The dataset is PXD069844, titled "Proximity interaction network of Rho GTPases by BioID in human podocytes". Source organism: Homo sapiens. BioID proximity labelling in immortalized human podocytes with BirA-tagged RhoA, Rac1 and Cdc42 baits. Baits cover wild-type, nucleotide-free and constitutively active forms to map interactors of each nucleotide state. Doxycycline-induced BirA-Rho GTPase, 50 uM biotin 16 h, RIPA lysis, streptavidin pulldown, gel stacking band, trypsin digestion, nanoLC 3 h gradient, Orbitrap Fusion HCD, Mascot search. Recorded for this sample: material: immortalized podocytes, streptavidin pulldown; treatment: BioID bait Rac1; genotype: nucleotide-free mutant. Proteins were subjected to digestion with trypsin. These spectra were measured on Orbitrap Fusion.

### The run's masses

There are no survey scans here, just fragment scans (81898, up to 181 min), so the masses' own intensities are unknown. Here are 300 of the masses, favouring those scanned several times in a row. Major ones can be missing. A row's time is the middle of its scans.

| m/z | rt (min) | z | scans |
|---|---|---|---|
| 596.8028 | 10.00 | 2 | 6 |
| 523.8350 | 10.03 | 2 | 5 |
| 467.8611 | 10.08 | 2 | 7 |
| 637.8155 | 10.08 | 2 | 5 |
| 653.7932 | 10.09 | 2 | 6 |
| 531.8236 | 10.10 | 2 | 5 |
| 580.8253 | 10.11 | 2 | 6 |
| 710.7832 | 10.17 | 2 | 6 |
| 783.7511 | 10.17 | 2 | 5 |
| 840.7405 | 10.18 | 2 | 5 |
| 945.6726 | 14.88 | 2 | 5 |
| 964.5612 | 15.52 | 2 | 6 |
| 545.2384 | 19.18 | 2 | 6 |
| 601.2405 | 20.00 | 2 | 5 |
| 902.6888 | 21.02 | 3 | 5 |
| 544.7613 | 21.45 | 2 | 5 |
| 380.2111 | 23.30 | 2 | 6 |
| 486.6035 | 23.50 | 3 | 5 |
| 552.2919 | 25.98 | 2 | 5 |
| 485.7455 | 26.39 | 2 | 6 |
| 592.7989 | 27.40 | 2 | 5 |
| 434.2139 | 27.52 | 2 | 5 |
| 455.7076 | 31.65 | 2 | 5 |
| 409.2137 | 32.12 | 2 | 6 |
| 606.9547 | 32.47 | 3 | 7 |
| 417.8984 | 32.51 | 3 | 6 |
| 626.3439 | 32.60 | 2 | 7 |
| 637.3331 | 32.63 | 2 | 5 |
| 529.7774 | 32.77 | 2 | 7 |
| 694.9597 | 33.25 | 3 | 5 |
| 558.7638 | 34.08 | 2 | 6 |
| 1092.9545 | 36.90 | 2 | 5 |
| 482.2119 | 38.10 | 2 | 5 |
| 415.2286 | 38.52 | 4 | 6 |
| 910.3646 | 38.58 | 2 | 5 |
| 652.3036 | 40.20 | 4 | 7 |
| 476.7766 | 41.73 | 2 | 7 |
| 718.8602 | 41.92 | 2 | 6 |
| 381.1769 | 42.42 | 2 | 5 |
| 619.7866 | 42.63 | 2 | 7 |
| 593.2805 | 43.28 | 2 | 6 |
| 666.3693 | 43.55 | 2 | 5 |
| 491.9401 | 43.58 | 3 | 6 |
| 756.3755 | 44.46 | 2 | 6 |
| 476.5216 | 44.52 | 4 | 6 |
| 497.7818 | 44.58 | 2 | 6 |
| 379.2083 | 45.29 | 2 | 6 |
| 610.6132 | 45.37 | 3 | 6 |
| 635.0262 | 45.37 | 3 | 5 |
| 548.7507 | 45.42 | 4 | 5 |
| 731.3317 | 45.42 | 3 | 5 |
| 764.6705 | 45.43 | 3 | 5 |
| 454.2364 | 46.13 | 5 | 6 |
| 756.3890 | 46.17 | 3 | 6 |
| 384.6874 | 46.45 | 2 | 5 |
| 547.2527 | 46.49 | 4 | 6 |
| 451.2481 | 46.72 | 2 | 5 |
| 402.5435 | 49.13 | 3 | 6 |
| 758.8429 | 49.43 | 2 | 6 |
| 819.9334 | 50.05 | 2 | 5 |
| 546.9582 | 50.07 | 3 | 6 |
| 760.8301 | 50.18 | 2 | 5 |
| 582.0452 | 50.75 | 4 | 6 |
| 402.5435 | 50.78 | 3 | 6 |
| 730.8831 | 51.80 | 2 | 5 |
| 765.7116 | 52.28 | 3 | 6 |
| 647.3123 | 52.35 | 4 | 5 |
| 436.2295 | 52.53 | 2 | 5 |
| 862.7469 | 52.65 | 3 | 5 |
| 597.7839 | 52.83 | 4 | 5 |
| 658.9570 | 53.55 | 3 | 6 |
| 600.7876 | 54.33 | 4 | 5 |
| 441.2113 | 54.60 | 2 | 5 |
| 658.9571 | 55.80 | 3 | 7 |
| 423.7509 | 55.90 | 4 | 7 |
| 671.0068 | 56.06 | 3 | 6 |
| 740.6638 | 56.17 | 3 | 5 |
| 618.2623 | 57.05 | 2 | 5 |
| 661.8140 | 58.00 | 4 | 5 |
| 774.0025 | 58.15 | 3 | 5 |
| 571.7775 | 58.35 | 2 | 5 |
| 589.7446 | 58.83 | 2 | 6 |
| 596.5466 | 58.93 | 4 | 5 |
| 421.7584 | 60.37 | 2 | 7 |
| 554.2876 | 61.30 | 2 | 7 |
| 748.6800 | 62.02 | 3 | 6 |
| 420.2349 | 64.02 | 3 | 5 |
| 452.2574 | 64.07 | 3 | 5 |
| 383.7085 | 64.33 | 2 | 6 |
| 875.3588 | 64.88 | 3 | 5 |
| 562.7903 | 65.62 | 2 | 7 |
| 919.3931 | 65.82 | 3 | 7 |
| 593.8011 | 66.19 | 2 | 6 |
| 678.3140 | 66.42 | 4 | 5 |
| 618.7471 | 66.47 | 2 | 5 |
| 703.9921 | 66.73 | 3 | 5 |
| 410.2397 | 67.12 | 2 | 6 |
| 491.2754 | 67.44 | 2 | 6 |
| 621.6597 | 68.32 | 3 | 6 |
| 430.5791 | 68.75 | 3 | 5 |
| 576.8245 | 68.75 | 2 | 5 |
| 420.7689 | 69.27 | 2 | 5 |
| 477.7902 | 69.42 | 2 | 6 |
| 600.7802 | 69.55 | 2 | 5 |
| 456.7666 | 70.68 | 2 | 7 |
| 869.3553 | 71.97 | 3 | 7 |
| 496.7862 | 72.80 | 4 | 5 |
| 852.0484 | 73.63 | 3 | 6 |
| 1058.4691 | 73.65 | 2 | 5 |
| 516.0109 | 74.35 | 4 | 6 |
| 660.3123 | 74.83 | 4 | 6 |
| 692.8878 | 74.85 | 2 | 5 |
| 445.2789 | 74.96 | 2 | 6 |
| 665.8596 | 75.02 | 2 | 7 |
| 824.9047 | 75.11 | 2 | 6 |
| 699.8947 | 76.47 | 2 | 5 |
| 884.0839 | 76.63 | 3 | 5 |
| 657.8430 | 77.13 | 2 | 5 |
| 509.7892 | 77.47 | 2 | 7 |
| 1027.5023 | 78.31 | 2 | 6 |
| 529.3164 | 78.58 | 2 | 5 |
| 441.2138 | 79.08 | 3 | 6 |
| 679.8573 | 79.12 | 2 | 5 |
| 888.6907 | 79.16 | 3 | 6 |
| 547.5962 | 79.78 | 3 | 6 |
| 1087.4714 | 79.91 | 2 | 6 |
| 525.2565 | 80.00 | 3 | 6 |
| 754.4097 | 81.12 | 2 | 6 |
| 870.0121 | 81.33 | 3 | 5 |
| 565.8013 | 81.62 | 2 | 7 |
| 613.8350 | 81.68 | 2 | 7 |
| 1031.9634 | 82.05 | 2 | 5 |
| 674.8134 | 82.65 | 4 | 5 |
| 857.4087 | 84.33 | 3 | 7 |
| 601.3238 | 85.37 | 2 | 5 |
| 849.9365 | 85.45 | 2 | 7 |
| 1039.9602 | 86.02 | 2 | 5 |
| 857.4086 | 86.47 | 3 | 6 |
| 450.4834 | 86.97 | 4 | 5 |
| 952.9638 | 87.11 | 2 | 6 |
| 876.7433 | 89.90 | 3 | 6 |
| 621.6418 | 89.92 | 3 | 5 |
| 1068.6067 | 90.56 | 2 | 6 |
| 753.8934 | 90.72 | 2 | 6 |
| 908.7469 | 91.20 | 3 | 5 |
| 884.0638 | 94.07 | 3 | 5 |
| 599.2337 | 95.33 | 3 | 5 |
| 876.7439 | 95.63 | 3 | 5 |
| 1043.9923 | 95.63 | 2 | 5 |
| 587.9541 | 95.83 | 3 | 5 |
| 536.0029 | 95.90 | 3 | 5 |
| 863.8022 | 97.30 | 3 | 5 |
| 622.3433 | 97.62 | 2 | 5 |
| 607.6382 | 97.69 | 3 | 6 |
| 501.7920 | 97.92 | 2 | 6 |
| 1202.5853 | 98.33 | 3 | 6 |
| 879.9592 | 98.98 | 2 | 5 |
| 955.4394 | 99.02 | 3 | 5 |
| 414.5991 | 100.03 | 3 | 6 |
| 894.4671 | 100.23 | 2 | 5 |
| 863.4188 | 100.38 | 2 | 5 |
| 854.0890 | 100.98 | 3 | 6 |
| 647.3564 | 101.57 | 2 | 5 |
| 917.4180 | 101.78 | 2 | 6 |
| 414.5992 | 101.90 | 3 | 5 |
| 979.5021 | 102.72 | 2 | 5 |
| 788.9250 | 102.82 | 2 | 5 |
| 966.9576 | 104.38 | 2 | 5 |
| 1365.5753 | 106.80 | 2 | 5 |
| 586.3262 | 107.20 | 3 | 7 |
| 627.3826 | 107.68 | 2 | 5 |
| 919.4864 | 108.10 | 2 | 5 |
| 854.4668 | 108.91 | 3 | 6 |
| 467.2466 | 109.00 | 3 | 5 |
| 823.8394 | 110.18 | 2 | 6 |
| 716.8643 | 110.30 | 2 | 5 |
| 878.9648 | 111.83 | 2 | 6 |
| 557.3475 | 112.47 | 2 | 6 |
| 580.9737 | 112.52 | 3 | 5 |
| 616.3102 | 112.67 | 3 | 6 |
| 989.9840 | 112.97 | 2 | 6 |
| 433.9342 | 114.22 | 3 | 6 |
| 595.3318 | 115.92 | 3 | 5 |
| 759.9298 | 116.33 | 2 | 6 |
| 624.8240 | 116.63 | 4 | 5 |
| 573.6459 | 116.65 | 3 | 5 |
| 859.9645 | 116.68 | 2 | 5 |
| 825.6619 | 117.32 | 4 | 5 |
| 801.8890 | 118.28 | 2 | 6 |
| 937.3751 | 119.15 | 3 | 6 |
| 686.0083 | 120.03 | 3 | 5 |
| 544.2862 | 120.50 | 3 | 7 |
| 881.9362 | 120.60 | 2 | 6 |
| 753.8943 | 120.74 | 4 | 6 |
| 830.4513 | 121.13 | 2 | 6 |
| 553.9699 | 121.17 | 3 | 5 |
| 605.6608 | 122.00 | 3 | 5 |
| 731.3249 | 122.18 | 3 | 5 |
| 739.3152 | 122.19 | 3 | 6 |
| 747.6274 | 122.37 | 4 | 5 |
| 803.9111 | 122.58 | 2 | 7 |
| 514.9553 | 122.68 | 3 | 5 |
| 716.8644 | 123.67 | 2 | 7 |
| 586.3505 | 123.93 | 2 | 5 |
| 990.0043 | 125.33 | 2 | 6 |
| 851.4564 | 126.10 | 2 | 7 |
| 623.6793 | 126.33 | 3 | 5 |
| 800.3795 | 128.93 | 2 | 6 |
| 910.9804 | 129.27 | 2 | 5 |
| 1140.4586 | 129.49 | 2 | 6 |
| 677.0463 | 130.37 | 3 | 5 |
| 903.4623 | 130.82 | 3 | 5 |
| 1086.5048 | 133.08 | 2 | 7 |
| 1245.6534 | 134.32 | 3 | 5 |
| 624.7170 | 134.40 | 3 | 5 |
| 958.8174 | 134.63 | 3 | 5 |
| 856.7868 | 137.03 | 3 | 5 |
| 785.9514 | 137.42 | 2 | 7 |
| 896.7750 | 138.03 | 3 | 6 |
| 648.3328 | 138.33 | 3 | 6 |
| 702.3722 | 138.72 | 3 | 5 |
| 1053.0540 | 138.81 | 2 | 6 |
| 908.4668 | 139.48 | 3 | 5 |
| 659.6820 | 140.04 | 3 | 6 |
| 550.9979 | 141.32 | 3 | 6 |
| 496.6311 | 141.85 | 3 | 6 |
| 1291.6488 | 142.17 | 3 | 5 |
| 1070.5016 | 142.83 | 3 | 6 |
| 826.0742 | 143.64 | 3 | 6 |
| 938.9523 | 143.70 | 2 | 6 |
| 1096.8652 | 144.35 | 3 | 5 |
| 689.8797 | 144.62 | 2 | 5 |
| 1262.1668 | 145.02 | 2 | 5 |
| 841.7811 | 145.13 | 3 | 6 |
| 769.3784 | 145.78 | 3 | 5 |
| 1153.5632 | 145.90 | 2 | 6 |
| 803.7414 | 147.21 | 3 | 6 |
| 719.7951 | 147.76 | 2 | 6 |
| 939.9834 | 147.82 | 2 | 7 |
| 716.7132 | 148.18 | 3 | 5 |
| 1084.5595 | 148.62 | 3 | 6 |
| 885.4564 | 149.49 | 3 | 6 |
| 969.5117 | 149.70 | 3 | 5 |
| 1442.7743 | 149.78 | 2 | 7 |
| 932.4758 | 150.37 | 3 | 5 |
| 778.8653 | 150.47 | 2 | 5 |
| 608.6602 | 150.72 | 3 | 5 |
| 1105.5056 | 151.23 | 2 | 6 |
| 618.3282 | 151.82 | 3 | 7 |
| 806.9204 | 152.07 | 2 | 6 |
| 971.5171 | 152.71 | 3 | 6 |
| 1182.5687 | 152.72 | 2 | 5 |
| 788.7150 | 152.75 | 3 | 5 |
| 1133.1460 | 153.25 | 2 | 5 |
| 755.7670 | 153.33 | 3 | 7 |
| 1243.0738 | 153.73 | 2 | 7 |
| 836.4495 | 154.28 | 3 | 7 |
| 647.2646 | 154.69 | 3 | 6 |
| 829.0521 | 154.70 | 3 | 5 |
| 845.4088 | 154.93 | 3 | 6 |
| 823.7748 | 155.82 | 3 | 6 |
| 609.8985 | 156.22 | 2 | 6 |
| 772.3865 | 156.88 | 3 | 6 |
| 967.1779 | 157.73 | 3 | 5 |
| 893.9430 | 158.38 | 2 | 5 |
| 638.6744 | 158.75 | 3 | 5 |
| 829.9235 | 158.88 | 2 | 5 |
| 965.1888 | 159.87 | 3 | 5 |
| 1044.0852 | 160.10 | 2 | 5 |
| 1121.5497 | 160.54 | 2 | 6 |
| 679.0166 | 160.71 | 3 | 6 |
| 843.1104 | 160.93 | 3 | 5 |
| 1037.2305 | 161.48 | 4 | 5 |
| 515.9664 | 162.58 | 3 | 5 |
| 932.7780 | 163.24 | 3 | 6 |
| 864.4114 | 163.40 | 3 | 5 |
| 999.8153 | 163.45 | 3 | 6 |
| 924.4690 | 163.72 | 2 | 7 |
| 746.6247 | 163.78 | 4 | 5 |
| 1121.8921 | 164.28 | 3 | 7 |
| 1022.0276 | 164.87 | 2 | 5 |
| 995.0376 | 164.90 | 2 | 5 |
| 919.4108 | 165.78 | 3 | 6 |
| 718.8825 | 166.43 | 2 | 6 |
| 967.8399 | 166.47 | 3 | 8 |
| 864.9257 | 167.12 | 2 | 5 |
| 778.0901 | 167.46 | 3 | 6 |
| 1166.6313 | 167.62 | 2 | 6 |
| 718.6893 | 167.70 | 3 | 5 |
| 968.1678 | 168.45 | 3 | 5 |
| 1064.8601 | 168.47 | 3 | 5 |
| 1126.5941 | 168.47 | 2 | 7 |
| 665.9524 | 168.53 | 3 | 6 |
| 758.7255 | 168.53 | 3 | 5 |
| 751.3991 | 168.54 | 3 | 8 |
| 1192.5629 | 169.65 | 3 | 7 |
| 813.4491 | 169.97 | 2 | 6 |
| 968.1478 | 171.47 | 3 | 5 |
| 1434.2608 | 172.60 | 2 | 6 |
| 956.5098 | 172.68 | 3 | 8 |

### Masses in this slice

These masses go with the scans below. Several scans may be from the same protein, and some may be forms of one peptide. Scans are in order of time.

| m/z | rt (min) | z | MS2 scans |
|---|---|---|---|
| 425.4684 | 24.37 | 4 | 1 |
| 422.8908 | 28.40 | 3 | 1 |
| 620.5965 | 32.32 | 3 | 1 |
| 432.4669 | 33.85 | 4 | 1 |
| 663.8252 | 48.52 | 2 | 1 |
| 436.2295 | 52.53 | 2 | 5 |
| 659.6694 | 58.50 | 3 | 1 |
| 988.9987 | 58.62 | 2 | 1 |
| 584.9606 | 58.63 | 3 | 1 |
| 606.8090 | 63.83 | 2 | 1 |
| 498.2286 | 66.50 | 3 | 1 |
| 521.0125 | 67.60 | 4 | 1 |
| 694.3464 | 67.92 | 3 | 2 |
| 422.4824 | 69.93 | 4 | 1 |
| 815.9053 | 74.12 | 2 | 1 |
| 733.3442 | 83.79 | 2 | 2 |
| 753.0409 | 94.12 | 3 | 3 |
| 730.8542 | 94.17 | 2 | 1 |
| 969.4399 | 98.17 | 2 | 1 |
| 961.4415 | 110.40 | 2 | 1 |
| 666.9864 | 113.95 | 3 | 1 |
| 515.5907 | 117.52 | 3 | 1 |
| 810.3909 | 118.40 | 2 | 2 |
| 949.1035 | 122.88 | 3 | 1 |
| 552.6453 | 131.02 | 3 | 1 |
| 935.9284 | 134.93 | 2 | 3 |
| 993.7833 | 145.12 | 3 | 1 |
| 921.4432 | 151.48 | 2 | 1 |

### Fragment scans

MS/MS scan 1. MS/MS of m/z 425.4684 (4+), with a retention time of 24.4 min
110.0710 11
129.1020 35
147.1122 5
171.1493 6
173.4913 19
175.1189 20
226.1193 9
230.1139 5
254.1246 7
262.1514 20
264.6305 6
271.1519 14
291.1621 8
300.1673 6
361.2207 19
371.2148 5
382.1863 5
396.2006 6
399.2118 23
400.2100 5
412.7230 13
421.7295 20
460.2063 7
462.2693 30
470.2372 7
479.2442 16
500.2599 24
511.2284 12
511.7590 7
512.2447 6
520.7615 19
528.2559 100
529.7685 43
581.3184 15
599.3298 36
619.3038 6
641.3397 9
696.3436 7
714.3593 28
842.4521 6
Peptide call: NRQEITDKDHTVSR - firm
Protein: Rho-associated protein kinase 1 (ROCK1, Q13464)
Fragment matches:
- immonium H, 110.0710
- y1, 175.1189
- b2-NH3, 254.1246
- y2, 262.1514
- b4++, 264.6305
- b2, 271.1519
- y5-H2O++, 291.1621
- y5++, 300.1673
- y3, 361.2207
- a3, 371.2148
- b3-NH3, 382.1863
- b3, 399.2118
- y7-H2O++, 412.7230
- y7++, 421.7295
- internal TDKD, 460.2063
- y4, 462.2693
- y8-H2O++, 470.2372
- y8++, 479.2442
- a4, 500.2599
- b4-NH3, 511.2284
- y9-H2O++, 520.7615
- b4, 528.2559
- y9++, 529.7685
- y5-H2O, 581.3184
- y5, 599.3298
- b10++, 619.3038
- b5, 641.3397
- y6-H2O, 696.3436
- y6, 714.3593
- y7, 842.4521

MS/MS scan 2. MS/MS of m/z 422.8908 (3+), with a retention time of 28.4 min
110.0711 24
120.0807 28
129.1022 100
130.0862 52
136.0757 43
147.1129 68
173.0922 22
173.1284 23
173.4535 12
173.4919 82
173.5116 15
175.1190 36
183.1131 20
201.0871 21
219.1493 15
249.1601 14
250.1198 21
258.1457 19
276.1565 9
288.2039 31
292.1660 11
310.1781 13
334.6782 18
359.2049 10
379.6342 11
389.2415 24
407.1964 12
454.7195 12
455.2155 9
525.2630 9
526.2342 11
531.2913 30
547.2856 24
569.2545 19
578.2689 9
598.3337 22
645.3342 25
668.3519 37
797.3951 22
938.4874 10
Peptide call: KAEEEYKLEK - good
Protein: Rho-associated protein kinase 1 (ROCK1, Q13464)
Fragment matches:
- y1-H2O, 129.1022
- y1-NH3, 130.0862
- immonium Y, 136.0757
- y1, 147.1129
- b2-NH3, 183.1131
- y2-H2O, 258.1457
- y2, 276.1565
- y3, 389.2415
- y8-H2O++, 525.2630
- b5-H2O, 569.2545
- y7, 938.4874

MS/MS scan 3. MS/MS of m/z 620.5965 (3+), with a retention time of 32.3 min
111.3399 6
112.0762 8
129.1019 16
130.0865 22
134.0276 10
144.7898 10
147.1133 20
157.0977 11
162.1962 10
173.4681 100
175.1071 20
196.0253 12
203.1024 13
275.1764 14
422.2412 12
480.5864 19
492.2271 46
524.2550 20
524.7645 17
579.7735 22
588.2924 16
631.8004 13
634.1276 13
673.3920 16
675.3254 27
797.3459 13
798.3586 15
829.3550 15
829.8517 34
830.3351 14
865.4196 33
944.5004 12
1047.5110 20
Peptide call: TTC(+58.01)M(+15.99)SSQGSDDEQIKR - good
Protein: Septin-10 (SEPTIN10, Q9P0V9)
Fragment matches:
- a2, 175.1071
- b2, 203.1024
- y9++, 524.2550
- y10-NH3++, 579.7735
- y10++, 588.2924
- y11++, 631.8004
- y5, 673.3920
- y12++, 675.3254
- y14-CH4SO++, 797.3459
- y14++, 829.3550
- y9, 1047.5110

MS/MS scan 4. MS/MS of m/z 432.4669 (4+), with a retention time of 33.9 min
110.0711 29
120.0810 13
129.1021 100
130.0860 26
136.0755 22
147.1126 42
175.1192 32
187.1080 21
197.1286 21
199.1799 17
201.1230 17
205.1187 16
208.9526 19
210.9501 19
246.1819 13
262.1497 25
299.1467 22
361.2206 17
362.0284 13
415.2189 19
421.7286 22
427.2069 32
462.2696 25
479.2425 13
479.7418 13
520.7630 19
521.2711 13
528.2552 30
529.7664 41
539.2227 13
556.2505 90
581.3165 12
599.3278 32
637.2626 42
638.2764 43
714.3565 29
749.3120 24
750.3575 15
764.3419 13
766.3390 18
Compared with scan 1, the neutral mass is about 27.99 Da heavier. The peaks in common include that scan's y2, y3, y4, y5, y6, y7++, y8++ and y9++. Shifted by that mass: scan 1's b2 to 299.1467, b3 to 427.2069, b4 to 556.2505.
Peptide call: (+27.99)-NRQEITDKDHTVSR - good
Protein: Rho-associated protein kinase 1 (ROCK1, Q13464)
Fragment matches:
- immonium H, 110.0711
- y1, 175.1192
- internal VS, 187.1080
- internal TV, 201.1230
- y2, 262.1497
- b2, 299.1467
- y3, 361.2206
- y7++, 421.7286
- b3, 427.2069
- y4, 462.2696
- y8++, 479.2425
- y8++ isotope, 479.7418
- y9-H2O++, 520.7630
- a4, 528.2552
- y9++, 529.7664
- b4-NH3, 539.2227
- b4, 556.2505
- y5-H2O, 581.3165
- y5, 599.3278
- y6, 714.3565

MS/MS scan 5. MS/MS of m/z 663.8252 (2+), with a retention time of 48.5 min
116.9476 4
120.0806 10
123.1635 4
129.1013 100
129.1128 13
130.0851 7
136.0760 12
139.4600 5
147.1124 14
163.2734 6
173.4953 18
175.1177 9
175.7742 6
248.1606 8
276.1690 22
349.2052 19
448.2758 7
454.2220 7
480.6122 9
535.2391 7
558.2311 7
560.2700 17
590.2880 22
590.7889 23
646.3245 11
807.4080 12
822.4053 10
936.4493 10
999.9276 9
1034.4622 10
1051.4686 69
Peptide call: FKDEEETVTTK - firm
Protein: Clathrin interactor 1 (CLINT1, Q14677)
Fragment matches:
- immonium F, 120.0806
- y1-H2O, 129.1013
- y1-NH3, 130.0851
- y1, 147.1124
- y2, 248.1606
- b2, 276.1690
- y3, 349.2052
- y4, 448.2758
- y10++, 590.2880
- y10++ isotope, 590.7889
- y7, 807.4080
- y8, 936.4493
- y9, 1051.4686

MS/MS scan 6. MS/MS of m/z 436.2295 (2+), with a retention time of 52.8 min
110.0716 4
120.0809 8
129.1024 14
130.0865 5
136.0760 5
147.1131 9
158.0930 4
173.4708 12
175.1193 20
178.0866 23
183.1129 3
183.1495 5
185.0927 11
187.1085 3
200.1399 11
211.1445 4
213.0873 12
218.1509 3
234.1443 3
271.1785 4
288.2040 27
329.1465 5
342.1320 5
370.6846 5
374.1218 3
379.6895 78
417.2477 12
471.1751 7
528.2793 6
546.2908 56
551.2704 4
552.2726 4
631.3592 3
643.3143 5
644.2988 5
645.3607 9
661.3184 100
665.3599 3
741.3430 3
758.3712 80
Peptide call: IPDEELR - firm
Protein: Endophilin-A2 (SH3GL1, Q99961) (or a close relative)
Fragment matches:
- y1-NH3, 158.0930
- y1, 175.1193
- a2, 183.1495
- internal PD-CO, 185.0927
- b2, 211.1445
- internal PD, 213.0873
- y2-NH3, 271.1785
- y2, 288.2040
- internal PDE, 342.1320
- y6-H2O++, 370.6846
- internal DEE, 374.1218
- y6++, 379.6895
- y3, 417.2477
- internal PDEE, 471.1751
- y4-H2O, 528.2793
- y4, 546.2908
- y5, 661.3184
- y6-NH3, 741.3430
- y6, 758.3712

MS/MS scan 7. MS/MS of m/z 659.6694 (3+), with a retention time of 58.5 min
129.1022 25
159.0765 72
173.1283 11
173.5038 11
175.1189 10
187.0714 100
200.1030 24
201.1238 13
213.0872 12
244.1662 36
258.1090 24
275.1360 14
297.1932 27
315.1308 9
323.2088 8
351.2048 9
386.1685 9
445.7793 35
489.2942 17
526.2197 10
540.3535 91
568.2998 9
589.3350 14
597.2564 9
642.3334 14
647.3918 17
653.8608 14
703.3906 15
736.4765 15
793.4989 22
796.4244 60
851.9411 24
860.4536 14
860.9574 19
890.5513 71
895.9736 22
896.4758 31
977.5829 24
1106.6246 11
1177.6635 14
Peptide call: DAAQGEVEAESPGPVPAKPK - firm
Protein: Isoform 2 of Dedicator of cytokinesis protein 9 (DOCK9, Q9BZ29-5) (or a close relative)
Fragment matches:
- y1-H2O, 129.1022
- a2, 159.0765
- b2, 187.0714
- internal AQ, 200.1030
- y2, 244.1662
- b3, 258.1090
- internal PAK, 297.1932
- internal QGE, 315.1308
- internal PGPV, 351.2048
- b4, 386.1685
- y9++, 445.7793
- y10++, 489.2942
- y5, 540.3535
- y12++, 589.3350
- y13++, 653.8608
- y14++, 703.3906
- y7, 736.4765
- y8, 793.4989
- y16++, 796.4244
- y17-NH3++, 851.9411
- y17++, 860.4536
- y17++ isotope, 860.9574
- y9, 890.5513
- y18++, 895.9736
- y18++ isotope, 896.4758
- y10, 977.5829
- y11, 1106.6246
- y12, 1177.6635

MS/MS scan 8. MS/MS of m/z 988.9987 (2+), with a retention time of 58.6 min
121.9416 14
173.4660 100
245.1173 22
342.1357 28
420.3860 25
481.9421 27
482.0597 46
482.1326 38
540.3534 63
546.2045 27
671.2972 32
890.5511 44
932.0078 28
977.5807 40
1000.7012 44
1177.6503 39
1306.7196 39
The same neutral mass as scan 7, in a different charge state and at about the same time. The peaks in common include scan 7's y5, y9, y10 and y12.
Peptide call: DAAQGEVEAESPGPVPAKPK - good
Protein: Isoform 2 of Dedicator of cytokinesis protein 9 (DOCK9, Q9BZ29-5) (or a close relative)
Fragment matches:
- y5, 540.3534
- b7, 671.2972
- y9, 890.5511
- y10, 977.5807
- y12, 1177.6503
- y13, 1306.7196

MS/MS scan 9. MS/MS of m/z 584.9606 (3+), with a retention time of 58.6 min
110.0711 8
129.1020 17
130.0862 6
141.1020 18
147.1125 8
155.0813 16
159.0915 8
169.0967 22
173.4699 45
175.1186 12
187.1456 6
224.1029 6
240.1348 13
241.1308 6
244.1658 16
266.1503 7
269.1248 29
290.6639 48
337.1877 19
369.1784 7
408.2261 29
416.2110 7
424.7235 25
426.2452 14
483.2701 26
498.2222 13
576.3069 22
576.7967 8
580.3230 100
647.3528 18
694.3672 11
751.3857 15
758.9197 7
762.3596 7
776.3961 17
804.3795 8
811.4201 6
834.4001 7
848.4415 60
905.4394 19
Peptide call: APPAAPAAEEPGNPGGPPR - firm
Protein: Isoform 2 of NHS-like protein 3 (NHSL3, Q9P206-2)
Fragment matches:
- a2, 141.1020
- internal PG, 155.0813
- b2, 169.0967
- y1, 175.1186
- internal PAA, 240.1348
- b3, 266.1503
- internal PGN, 269.1248
- y6++, 290.6639
- b4, 337.1877
- internal PAAE, 369.1784
- b5, 408.2261
- y9-NH3++, 416.2110
- y9++, 424.7235
- y4, 426.2452
- y5, 483.2701
- internal PAAEE, 498.2222
- b7, 576.3069
- y6, 580.3230
- b8, 647.3528
- y7, 694.3672
- y8, 751.3857
- b9, 776.3961
- y9, 848.4415
- b10, 905.4394

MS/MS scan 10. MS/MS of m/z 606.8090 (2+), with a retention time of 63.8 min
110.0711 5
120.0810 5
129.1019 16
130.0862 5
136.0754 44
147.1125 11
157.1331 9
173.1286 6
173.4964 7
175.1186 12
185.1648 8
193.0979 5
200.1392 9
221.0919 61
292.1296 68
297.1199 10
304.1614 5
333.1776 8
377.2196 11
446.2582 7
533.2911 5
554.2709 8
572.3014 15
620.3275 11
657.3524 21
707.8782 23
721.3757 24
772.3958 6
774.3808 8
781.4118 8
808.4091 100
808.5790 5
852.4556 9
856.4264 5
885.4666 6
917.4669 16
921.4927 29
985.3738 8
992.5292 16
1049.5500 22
Peptide call: YGAISTSSLGEK - firm
Protein: Protein bicaudal C homolog 1 (BICC1, Q9H694)
Fragment matches:
- y1-H2O, 129.1019
- y1-NH3, 130.0862
- immonium Y, 136.0754
- y1, 147.1125
- a2, 193.0979
- b2, 221.0919
- b3, 292.1296
- y3, 333.1776
- y4, 446.2582
- y5, 533.2911
- y6, 620.3275
- y7, 721.3757
- y8, 808.4091
- y9, 921.4927
- y10, 992.5292
- y11, 1049.5500

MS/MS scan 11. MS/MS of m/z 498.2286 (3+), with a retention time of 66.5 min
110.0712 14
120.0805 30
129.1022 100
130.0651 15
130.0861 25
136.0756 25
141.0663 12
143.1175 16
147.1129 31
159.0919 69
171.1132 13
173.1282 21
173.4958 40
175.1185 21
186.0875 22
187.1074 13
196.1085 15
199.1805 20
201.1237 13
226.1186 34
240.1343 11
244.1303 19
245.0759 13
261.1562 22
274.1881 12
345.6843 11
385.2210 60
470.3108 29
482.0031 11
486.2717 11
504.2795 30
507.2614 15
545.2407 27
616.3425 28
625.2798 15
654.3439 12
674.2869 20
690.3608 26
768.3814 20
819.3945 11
Peptide call: (+27.99)-SKWDEEWDKNK - fair; or S(+27.99)KWDEEWDKNK - speculative
The doubt is over which residue is modified.
Protein: Clathrin interactor 1 (CLINT1, Q14677)
Fragment matches (top candidate):
- y1-H2O, 129.1022
- y1-NH3, 130.0861
- y1, 147.1129
- immonium W, 159.0919
- b2-H2O, 226.1186
- b2, 244.1303
- y2, 261.1562
- y5++, 345.6843
- y4-H2O, 486.2717
- y4, 504.2795
- b4, 545.2407
- y9++, 625.2798
- b5, 674.2869
- y5, 690.3608
- y6, 819.3945

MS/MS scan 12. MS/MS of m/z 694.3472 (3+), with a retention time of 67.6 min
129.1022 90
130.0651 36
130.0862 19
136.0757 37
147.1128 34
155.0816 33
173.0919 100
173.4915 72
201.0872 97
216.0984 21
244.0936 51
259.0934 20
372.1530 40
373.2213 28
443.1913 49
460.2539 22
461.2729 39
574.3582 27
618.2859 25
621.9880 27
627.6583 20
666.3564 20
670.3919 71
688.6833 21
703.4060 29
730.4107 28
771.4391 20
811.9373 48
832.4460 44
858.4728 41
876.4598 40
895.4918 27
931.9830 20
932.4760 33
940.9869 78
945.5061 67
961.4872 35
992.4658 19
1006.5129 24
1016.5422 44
Peptide call: AEEEYKLEKEEEISNLK - firm
Protein: Rho-associated protein kinase 1 (ROCK1, Q13464)
Fragment matches:
- y1-H2O, 129.1022
- y1-NH3, 130.0862
- immonium Y, 136.0757
- y1, 147.1128
- a2, 173.0919
- b2, 201.0872
- internal EE, 259.0934
- y4, 461.2729
- y5, 574.3582
- y15+++, 627.6583
- y11++, 666.3564
- parent-NH3+++, 688.6833
- y6, 703.4060
- y12++, 730.4107
- y13++, 811.9373
- y7, 832.4460
- y14++, 876.4598
- y15-H2O++, 931.9830
- y15-NH3++, 932.4760
- y15++, 940.9869
- y8, 961.4872
- b8, 992.4658

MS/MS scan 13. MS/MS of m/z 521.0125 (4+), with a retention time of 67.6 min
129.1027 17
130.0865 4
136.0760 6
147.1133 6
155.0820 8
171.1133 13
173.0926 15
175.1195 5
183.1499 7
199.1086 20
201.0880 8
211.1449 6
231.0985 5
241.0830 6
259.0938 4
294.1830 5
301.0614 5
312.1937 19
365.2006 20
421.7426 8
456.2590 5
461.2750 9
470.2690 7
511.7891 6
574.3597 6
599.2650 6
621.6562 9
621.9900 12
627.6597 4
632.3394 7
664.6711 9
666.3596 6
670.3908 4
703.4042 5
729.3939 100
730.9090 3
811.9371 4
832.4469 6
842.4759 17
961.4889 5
The same neutral mass as scan 12, at another charge and at about the same time. Recurring here: that scan's y4, y5, y6, y7, y8, y11++, y13++ and y15+++.
Peptide call: AEEEYKLEKEEEISNLK - firm
Protein: Rho-associated protein kinase 1 (ROCK1, Q13464)
Fragment matches:
- y1-H2O, 129.1027
- y1-NH3, 130.0865
- immonium Y, 136.0760
- y1, 147.1133
- a2, 173.0926
- b2, 201.0880
- y4, 461.2750
- y5, 574.3597
- y15+++, 627.6597
- y11++, 666.3596
- y6, 703.4042
- y13++, 811.9371
- y7, 832.4469
- y8, 961.4889
Probable second peptide in the scan: TPLPTLNER, 2+, precursor 520.79. Ions: y1 175.1195, b2 199.1086, b3 312.1937, y5 632.3394, y6 729.3939, y7 842.4759

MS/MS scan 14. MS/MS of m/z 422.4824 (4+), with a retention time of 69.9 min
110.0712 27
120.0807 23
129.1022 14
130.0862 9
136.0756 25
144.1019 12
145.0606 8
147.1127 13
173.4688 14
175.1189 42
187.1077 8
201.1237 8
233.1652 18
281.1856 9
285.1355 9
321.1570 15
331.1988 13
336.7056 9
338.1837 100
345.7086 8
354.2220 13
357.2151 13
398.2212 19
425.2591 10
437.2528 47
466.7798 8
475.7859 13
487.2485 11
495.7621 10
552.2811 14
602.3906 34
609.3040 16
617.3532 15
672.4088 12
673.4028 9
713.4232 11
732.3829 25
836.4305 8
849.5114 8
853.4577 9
Peptide call: LFHVRPVTQGDVYR - firm
Protein: Rho-associated protein kinase 1 (ROCK1, Q13464)
Fragment matches:
- immonium H, 110.0712
- immonium F, 120.0807
- immonium Y, 136.0756
- y1, 175.1189
- internal VT, 201.1237
- a2, 233.1652
- internal FH, 285.1355
- y2-NH3, 321.1570
- y2, 338.1837
- b3, 398.2212
- b7++, 425.2591
- y3, 437.2528
- b8-H2O++, 466.7798
- b8++, 475.7859
- y4, 552.2811
- y5, 609.3040
- b7, 849.5114

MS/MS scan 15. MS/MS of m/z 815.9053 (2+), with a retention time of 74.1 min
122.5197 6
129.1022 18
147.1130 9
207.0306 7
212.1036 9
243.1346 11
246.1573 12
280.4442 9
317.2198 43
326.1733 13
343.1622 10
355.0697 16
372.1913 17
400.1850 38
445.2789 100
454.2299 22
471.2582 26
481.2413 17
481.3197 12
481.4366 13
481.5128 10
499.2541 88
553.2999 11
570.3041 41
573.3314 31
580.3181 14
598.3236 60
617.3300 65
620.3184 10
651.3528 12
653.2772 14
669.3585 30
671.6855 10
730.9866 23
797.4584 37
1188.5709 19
Peptide call: GKADAGPSGQGDSVSIGK - tentative
Protein: G protein-regulated inducer of neurite outgrowth 1 (GPRIN1, Q7Z2K8), if the peptide is right
Fragment matches:
- y1-H2O, 129.1022
- y1, 147.1130
- y3, 317.2198
- b4, 372.1913
- y6-NH3, 573.3314
- y13, 1188.5709

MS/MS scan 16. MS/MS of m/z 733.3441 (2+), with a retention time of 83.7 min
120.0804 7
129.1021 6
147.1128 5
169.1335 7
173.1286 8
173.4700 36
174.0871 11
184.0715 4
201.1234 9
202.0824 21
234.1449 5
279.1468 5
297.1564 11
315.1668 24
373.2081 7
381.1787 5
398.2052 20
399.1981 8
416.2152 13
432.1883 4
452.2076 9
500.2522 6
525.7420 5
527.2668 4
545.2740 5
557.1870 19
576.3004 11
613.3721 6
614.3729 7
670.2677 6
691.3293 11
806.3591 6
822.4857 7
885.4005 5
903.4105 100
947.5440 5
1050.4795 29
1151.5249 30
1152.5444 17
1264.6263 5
Peptide call: NSLTFPDDNDISK - firm
Protein: Rho-associated protein kinase 1 (ROCK1, Q13464)
Fragment matches:
- immonium F, 120.0804
- y1-H2O, 129.1021
- y1, 147.1128
- internal SL-CO, 173.1286
- a2, 174.0871
- b2-H2O, 184.0715
- internal SL, 201.1234
- b2, 202.0824
- y2, 234.1449
- b3-H2O, 297.1564
- b3, 315.1668
- b4-H2O, 398.2052
- b4, 416.2152
- y8++, 452.2076
- y9++, 525.7420
- b5-H2O, 545.2740
- internal PDDND, 557.1870
- y5, 576.3004
- internal PDDNDI, 670.2677
- y6, 691.3293
- y7, 806.3591
- y8-H2O, 885.4005
- y8, 903.4105
- y9, 1050.4795
- y10, 1151.5249
- y11, 1264.6263

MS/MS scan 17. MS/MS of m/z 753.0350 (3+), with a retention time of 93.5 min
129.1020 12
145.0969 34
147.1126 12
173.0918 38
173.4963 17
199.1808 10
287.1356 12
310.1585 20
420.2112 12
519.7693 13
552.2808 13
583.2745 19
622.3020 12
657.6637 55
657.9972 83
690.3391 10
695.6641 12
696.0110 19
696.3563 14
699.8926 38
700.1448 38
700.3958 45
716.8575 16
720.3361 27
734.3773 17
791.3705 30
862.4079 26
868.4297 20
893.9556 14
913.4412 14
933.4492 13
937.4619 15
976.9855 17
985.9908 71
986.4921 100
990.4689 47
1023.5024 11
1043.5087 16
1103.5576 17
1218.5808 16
Peptide call: TANPSK(+226.08)TIDLGAAAHYTGDK - good
Protein: Clathrin interactor 1 (CLINT1, Q14677)
Fragment matches:
- y1-H2O, 129.1020
- a2, 145.0969
- y1, 147.1126
- b2, 173.0918
- b3, 287.1356
- y4, 420.2112
- y11++, 552.2808
- y5, 583.2745
- y17+++, 657.6637
- y17+++ isotope, 657.9972
- y14++, 716.8575
- y6, 720.3361
- y7, 791.3705
- y8, 862.4079
- internal PSK(+226.08)TID, 868.4297
- y15++, 893.9556
- y9, 933.4492
- y16++, 937.4619
- y17-H2O++, 976.9855
- y17++, 985.9908
- y17++ isotope, 986.4921
- y10, 990.4689
- y11, 1103.5576
- y12, 1218.5808

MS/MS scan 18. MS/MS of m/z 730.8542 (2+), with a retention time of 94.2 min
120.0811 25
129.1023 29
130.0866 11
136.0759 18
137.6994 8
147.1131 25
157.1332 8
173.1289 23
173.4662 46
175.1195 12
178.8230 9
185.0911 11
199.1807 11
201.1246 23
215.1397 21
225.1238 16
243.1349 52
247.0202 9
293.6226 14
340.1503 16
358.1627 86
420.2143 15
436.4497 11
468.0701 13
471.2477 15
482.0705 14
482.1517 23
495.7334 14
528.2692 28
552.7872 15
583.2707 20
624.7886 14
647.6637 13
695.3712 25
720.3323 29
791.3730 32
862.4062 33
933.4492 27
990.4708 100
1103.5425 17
Against scan 17, this peptide measures about 796.39 Da lighter. The peaks in common include that scan's y4, y5, y6, y7, y8, y9, y10 and y11.
Peptide call: (+27.99)-TIDLGAAAHYTGDK - good
Protein: Clathrin interactor 1 (CLINT1, Q14677)
Fragment matches:
- y1-H2O, 129.1023
- y1-NH3, 130.0866
- immonium Y, 136.0759
- y1, 147.1131
- a2, 215.1397
- b2-H2O, 225.1238
- b2, 243.1349
- b3-H2O, 340.1503
- b3, 358.1627
- y4, 420.2143
- b4, 471.2477
- y10++, 495.7334
- b5, 528.2692
- y5, 583.2707
- y6, 720.3323
- y7, 791.3730
- y8, 862.4062
- y9, 933.4492
- y10, 990.4708
- y11, 1103.5425

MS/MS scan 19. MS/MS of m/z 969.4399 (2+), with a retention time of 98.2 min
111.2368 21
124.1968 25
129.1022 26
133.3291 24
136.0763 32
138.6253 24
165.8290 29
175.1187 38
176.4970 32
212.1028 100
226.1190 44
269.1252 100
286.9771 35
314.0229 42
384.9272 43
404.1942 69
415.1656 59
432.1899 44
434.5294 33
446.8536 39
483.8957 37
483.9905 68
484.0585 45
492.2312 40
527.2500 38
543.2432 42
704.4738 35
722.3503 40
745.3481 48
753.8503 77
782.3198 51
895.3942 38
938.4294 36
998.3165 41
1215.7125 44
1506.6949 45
Peptide call: NPGYPQSEGLLGEC(+58.01)M(+15.99)IR - good
Protein: Endophilin-A2 (SH3GL1, Q99961)
Fragment matches:
- immonium Y, 136.0763
- y1, 175.1187
- b2, 212.1028
- b3, 269.1252
- a4, 404.1942
- b4-NH3, 415.1656
- b4, 432.1899
- y13-NH3++, 745.3481
- y13++, 753.8503
- y6, 782.3198
- y7, 895.3942
- y13, 1506.6949

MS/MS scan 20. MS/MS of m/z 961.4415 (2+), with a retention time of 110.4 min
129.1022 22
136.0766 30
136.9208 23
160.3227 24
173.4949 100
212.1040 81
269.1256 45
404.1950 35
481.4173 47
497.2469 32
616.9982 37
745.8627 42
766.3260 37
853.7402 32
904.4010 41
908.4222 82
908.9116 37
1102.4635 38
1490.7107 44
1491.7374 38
Compared with scan 19, the neutral mass is about 16.00 Da lighter. Recurring here: scan 19's b2 and b3. Shifted by that mass, divided by the ion's charge: that scan's y6 to 766.3260, y13 to 1490.7107, y13++ to 745.8627.
Peptide call: NPGYPQSEGLLGEC(+58.01)MIR - good
Protein: Endophilin-A2 (SH3GL1, Q99961)
Fragment matches:
- immonium Y, 136.0766
- b2, 212.1040
- b3, 269.1256
- y13++, 745.8627
- y6, 766.3260
- y13, 1490.7107

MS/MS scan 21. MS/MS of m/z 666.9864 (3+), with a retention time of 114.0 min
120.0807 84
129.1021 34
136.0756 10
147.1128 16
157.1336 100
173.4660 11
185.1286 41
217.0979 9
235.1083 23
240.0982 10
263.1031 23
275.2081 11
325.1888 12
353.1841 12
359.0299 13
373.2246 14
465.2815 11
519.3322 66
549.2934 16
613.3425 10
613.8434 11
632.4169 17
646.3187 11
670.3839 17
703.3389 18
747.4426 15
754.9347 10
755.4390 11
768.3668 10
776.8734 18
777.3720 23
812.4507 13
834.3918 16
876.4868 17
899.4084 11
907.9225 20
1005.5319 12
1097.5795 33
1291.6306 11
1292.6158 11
Peptide call: ALFDFNGNDEEDLPFKK - firm
Protein: Adapter molecule crk (CRK, P46108)
Fragment matches:
- immonium F, 120.0807
- y1-H2O, 129.1021
- y1, 147.1128
- a2, 157.1336
- b2, 185.1286
- internal FD-CO, 235.1083
- internal FD, 263.1031
- y2, 275.2081
- internal PFK, 373.2246
- y4, 519.3322
- y5, 632.4169
- y11++, 646.3187
- y12++, 703.3389
- y6, 747.4426
- y13-NH3++, 768.3668
- y13++, 776.8734
- y13++ isotope, 777.3720
- y14++, 834.3918
- y7, 876.4868
- y15-NH3++, 899.4084
- y15++, 907.9225
- y8, 1005.5319
- y11, 1291.6306

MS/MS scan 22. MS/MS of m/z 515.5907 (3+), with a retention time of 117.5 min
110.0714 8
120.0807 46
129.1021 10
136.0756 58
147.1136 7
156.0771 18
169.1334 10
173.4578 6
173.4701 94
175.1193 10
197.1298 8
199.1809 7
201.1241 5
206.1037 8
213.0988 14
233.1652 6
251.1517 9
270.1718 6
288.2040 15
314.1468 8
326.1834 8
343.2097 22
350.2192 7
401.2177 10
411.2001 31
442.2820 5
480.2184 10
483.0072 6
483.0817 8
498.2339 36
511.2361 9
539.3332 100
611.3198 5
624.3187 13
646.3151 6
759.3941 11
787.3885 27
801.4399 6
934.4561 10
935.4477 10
Peptide call: IHVC(+58.01)LYFISPTGH - firm
Protein: Septin-10 (SEPTIN10, Q9P0V9)
Fragment matches:
- immonium H, 110.0714
- immonium F, 120.0807
- immonium Y, 136.0756
- y1, 156.0771
- internal IS, 201.1241
- y4++, 206.1037
- y2, 213.0988
- b2, 251.1517
- y3, 314.1468
- b3, 350.2192
- y4, 411.2001
- y5-H2O, 480.2184
- y5, 498.2339
- b4, 511.2361
- y6, 611.3198
- b5, 624.3187
- a6, 759.3941
- b6, 787.3885
- b7, 934.4561

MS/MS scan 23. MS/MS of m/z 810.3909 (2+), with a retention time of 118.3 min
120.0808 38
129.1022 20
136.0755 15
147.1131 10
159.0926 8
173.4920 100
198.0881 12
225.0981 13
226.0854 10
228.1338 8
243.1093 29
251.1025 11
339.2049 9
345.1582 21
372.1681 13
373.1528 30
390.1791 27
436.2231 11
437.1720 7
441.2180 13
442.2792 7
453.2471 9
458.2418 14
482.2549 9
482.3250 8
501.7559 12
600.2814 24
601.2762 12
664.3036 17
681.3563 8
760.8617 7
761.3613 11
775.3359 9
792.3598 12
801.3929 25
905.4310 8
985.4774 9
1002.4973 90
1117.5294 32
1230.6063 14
Peptide call: QNFIDPLQNLC(+58.01)EK - firm
Protein: Endophilin-A2 (SH3GL1, Q99961)
Fragment matches:
- immonium F, 120.0808
- y1-H2O, 129.1022
- y1, 147.1131
- b2-H2O, 225.0981
- b2-NH3, 226.0854
- internal NL, 228.1338
- b2, 243.1093
- internal PLQ, 339.2049
- b3-H2O, 372.1681
- b3-NH3, 373.1528
- b3, 390.1791
- y3, 437.1720
- internal PLQN, 453.2471
- y8++, 501.7559
- b5-H2O, 600.2814
- y5, 664.3036
- y6-NH3, 775.3359
- y6, 792.3598
- parent-H2O++, 801.3929
- y7, 905.4310
- y8-NH3, 985.4774
- y8, 1002.4973
- y9, 1117.5294
- y10, 1230.6063

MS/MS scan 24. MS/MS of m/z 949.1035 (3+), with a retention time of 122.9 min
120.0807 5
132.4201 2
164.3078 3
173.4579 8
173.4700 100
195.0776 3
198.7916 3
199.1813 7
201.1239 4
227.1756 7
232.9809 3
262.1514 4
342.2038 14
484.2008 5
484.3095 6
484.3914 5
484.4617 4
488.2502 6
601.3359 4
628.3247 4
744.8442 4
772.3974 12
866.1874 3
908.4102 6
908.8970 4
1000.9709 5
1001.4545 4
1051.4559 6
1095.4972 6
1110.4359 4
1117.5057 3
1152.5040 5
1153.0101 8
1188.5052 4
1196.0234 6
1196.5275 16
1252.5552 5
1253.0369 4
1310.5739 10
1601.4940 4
Peptide call: LLDLSDSTSVASFPSADETDGNLPESR and a sodium ion in place of a proton (+21.982 Da), position not fixed by the fragments - tentative
Protein: Rho-associated protein kinase 1 (ROCK1, Q13464), if the peptide is right
Fragment matches:
- immonium F, 120.0807
- a2, 199.1813
- b2, 227.1756
- y2, 262.1514
- b3, 342.2038
- y4, 488.2502
- y5, 601.3359
- y7, 772.3974
- y20++, 1051.4559
- y10, 1117.5057
- y22++, 1152.5040
- y22++ isotope, 1153.0101
- y23++, 1196.0234
- y23++ isotope, 1196.5275
- y24++, 1252.5552

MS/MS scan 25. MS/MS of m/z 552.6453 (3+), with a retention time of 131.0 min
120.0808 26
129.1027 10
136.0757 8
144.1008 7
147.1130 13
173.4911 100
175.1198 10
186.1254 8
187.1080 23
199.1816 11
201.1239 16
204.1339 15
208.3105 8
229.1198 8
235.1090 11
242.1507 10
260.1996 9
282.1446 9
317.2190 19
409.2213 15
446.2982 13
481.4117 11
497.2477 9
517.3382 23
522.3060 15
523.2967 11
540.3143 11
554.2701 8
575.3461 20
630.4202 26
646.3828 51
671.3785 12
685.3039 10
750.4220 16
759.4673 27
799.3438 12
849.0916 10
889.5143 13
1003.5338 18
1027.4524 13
Peptide call: QAVQILDELAEK(+58.01)LK - fair
Protein: Endophilin-A2 (SH3GL1, Q99961), if the peptide is right
Fragment matches:
- y1-H2O, 129.1027
- y1, 147.1130
- y2, 260.1996
- b3-NH3, 282.1446
- b4-H2O, 409.2213
- y3, 446.2982
- b5-H2O, 522.3060
- b5-NH3, 523.2967
- b5, 540.3143
- y4, 575.3461
- y5, 646.3828
- b7-H2O, 750.4220
- y6, 759.4673
- y8, 1003.5338

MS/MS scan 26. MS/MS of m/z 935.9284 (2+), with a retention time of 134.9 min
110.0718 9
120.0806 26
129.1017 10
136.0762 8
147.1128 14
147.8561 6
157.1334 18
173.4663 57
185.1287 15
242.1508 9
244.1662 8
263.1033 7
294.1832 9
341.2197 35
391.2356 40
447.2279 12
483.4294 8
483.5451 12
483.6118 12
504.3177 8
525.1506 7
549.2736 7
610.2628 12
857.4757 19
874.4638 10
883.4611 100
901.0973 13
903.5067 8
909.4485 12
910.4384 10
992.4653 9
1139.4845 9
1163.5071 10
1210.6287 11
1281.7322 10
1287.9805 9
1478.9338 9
Against scan 21, this peptide measures about 128.10 Da lighter. The peaks in common include that scan's b2 and y1. Shifted by that mass: scan 21's y4 to 391.2356 (y3 here), y5 to 504.3177 (y4 here).
Peptide call: ALFDFNGNDEEDLPFK - firm
Protein: Adapter molecule crk (CRK, P46108)
Fragment matches:
- immonium F, 120.0806
- y1-H2O, 129.1017
- y1, 147.1128
- a2, 157.1334
- b2, 185.1287
- y2, 294.1832
- y3, 391.2356
- b4, 447.2279
- y4, 504.3177
- y8, 992.4653
- y10, 1163.5071

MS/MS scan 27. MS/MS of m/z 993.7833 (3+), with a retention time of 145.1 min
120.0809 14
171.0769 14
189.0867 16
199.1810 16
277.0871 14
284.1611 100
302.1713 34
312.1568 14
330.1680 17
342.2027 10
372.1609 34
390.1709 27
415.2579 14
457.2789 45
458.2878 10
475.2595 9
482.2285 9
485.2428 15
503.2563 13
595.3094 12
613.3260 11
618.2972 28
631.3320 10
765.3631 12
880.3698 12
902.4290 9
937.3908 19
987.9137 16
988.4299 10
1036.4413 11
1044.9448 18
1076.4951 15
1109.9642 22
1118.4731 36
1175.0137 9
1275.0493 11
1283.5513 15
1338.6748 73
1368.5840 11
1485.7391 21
Peptide call: STLIDTLFNTNFEDYESSHFC(+58.01)PNVK - firm
Protein: Septin-10 (SEPTIN10, Q9P0V9)
Fragment matches:
- immonium F, 120.0809
- b2-H2O, 171.0769
- b2, 189.0867
- b3-H2O, 284.1611
- b3, 302.1713
- internal IDT-H2O, 312.1568
- internal IDT, 330.1680
- internal LID, 342.2027
- b4, 415.2579
- y4, 457.2789
- b6-H2O, 613.3260
- y5, 618.2972
- b6, 631.3320
- y6, 765.3631
- y14++, 880.3698
- y7, 902.4290
- y15++, 937.3908
- y16++, 987.9137
- y17++, 1044.9448
- y9, 1076.4951
- y18-NH3++, 1109.9642
- y18++, 1118.4731
- y19++, 1175.0137
- y11, 1368.5840

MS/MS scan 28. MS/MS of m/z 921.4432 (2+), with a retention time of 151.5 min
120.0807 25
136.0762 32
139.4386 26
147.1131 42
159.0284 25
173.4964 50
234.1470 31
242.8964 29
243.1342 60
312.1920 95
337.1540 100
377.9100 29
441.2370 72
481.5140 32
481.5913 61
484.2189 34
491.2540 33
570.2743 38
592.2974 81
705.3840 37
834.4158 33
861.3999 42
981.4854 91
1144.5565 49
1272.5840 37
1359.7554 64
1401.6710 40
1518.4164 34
Peptide call: (+27.99)-GLLEEQYFELTQESK - good
Protein: Rho-associated protein kinase 1 (ROCK1, Q13464)
Fragment matches:
- immonium F, 120.0807
- immonium Y, 136.0762
- y1, 147.1131
- y2, 234.1470
- internal LE, 243.1342
- b3, 312.1920
- b4, 441.2370
- y4, 491.2540
- b5, 570.2743
- y5, 592.2974
- y6, 705.3840
- y7, 834.4158
- b7, 861.3999
- y8, 981.4854
- y9, 1144.5565
- y11, 1401.6710

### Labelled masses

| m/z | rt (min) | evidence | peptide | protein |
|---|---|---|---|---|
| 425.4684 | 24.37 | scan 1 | NRQEITDKDHTVSR | ROCK1 |
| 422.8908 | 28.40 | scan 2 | KAEEEYKLEK | ROCK1 |
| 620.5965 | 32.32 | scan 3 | TTC(+58.01)M(+15.99)SSQGSDDEQIKR | SEPTIN10 |
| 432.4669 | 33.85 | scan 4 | (+27.99)-NRQEITDKDHTVSR | ROCK1 |
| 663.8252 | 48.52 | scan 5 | FKDEEETVTTK | CLINT1 |
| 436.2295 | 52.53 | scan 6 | IPDEELR | SH3GL1 (or a close relative) |
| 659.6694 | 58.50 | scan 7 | DAAQGEVEAESPGPVPAKPK | DOCK9 (or a close relative) |
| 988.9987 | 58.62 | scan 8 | DAAQGEVEAESPGPVPAKPK | DOCK9 (or a close relative) |
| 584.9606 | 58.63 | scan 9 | APPAAPAAEEPGNPGGPPR | NHSL3 |
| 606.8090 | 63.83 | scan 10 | YGAISTSSLGEK | BICC1 |
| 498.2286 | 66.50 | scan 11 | (+27.99)-SKWDEEWDKNK (site uncertain) | CLINT1 |
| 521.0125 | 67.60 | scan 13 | AEEEYKLEKEEEISNLK | ROCK1 |
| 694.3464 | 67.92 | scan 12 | AEEEYKLEKEEEISNLK | ROCK1 |
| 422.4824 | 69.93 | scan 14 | LFHVRPVTQGDVYR | ROCK1 |
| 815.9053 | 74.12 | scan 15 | GKADAGPSGQGDSVSIGK (uncertain) | GPRIN1, if the peptide is right |
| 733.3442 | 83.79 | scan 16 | NSLTFPDDNDISK | ROCK1 |
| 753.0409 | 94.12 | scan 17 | TANPSK(+226.08)TIDLGAAAHYTGDK | CLINT1 |
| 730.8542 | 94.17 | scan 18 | (+27.99)-TIDLGAAAHYTGDK | CLINT1 |
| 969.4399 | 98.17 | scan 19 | NPGYPQSEGLLGEC(+58.01)M(+15.99)IR | SH3GL1 |
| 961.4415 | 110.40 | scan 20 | NPGYPQSEGLLGEC(+58.01)MIR | SH3GL1 |
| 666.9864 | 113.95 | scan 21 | ALFDFNGNDEEDLPFKK | CRK |
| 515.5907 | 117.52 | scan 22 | IHVC(+58.01)LYFISPTGH | SEPTIN10 |
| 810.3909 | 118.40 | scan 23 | QNFIDPLQNLC(+58.01)EK | SH3GL1 |
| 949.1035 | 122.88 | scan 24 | LLDLSDSTSVASFPSADETDGNLPESR with a sodium ion in place of a proton (+21.982 Da); the site is not settled (only a guess) | ROCK1, if the peptide is right |
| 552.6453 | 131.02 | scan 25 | QAVQILDELAEK(+58.01)LK (uncertain) | SH3GL1, if the peptide is right |
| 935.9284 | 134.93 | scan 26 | ALFDFNGNDEEDLPFK | CRK |
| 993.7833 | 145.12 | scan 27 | STLIDTLFNTNFEDYESSHFC(+58.01)PNVK | SEPTIN10 |
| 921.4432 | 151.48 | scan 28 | (+27.99)-GLLEEQYFELTQESK | ROCK1 |

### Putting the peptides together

- Scans 1, 2, 4, 12, 13, 14, 16 and 28: 6 peptides of Rho-associated protein kinase 1 (ROCK1, Q13464). These scans cover residues 295-307, 907-921, 927-940, 968-985 and 1173-1186 of its 1354 residues. Scan 24 may belong here too.
- Scans 3, 22 and 27: 3 peptides of Septin-10 (SEPTIN10, Q9P0V9). These scans cover residues 20-35, 80-104 and 172-184 of its 454 residues.
- Scans 5, 11, 17 and 18: 4 peptides of Clathrin interactor 1 (CLINT1, Q14677). These scans cover residues 182-192, 250-260 and 278-297 of its 625 residues.
- Scans 6, 19, 20 and 23: 3 peptides of Endophilin-A2 (SH3GL1, Q99961). These scans cover residues 83-99, 137-149 and 178-184 of its 368 residues. 1 of the peptides could also come from a close relative. Scan 25 may belong here too.
- Scans 21 and 26: 2 peptides of Adapter molecule crk (CRK, P46108). These scans cover residues 139-155 of its 304 residues.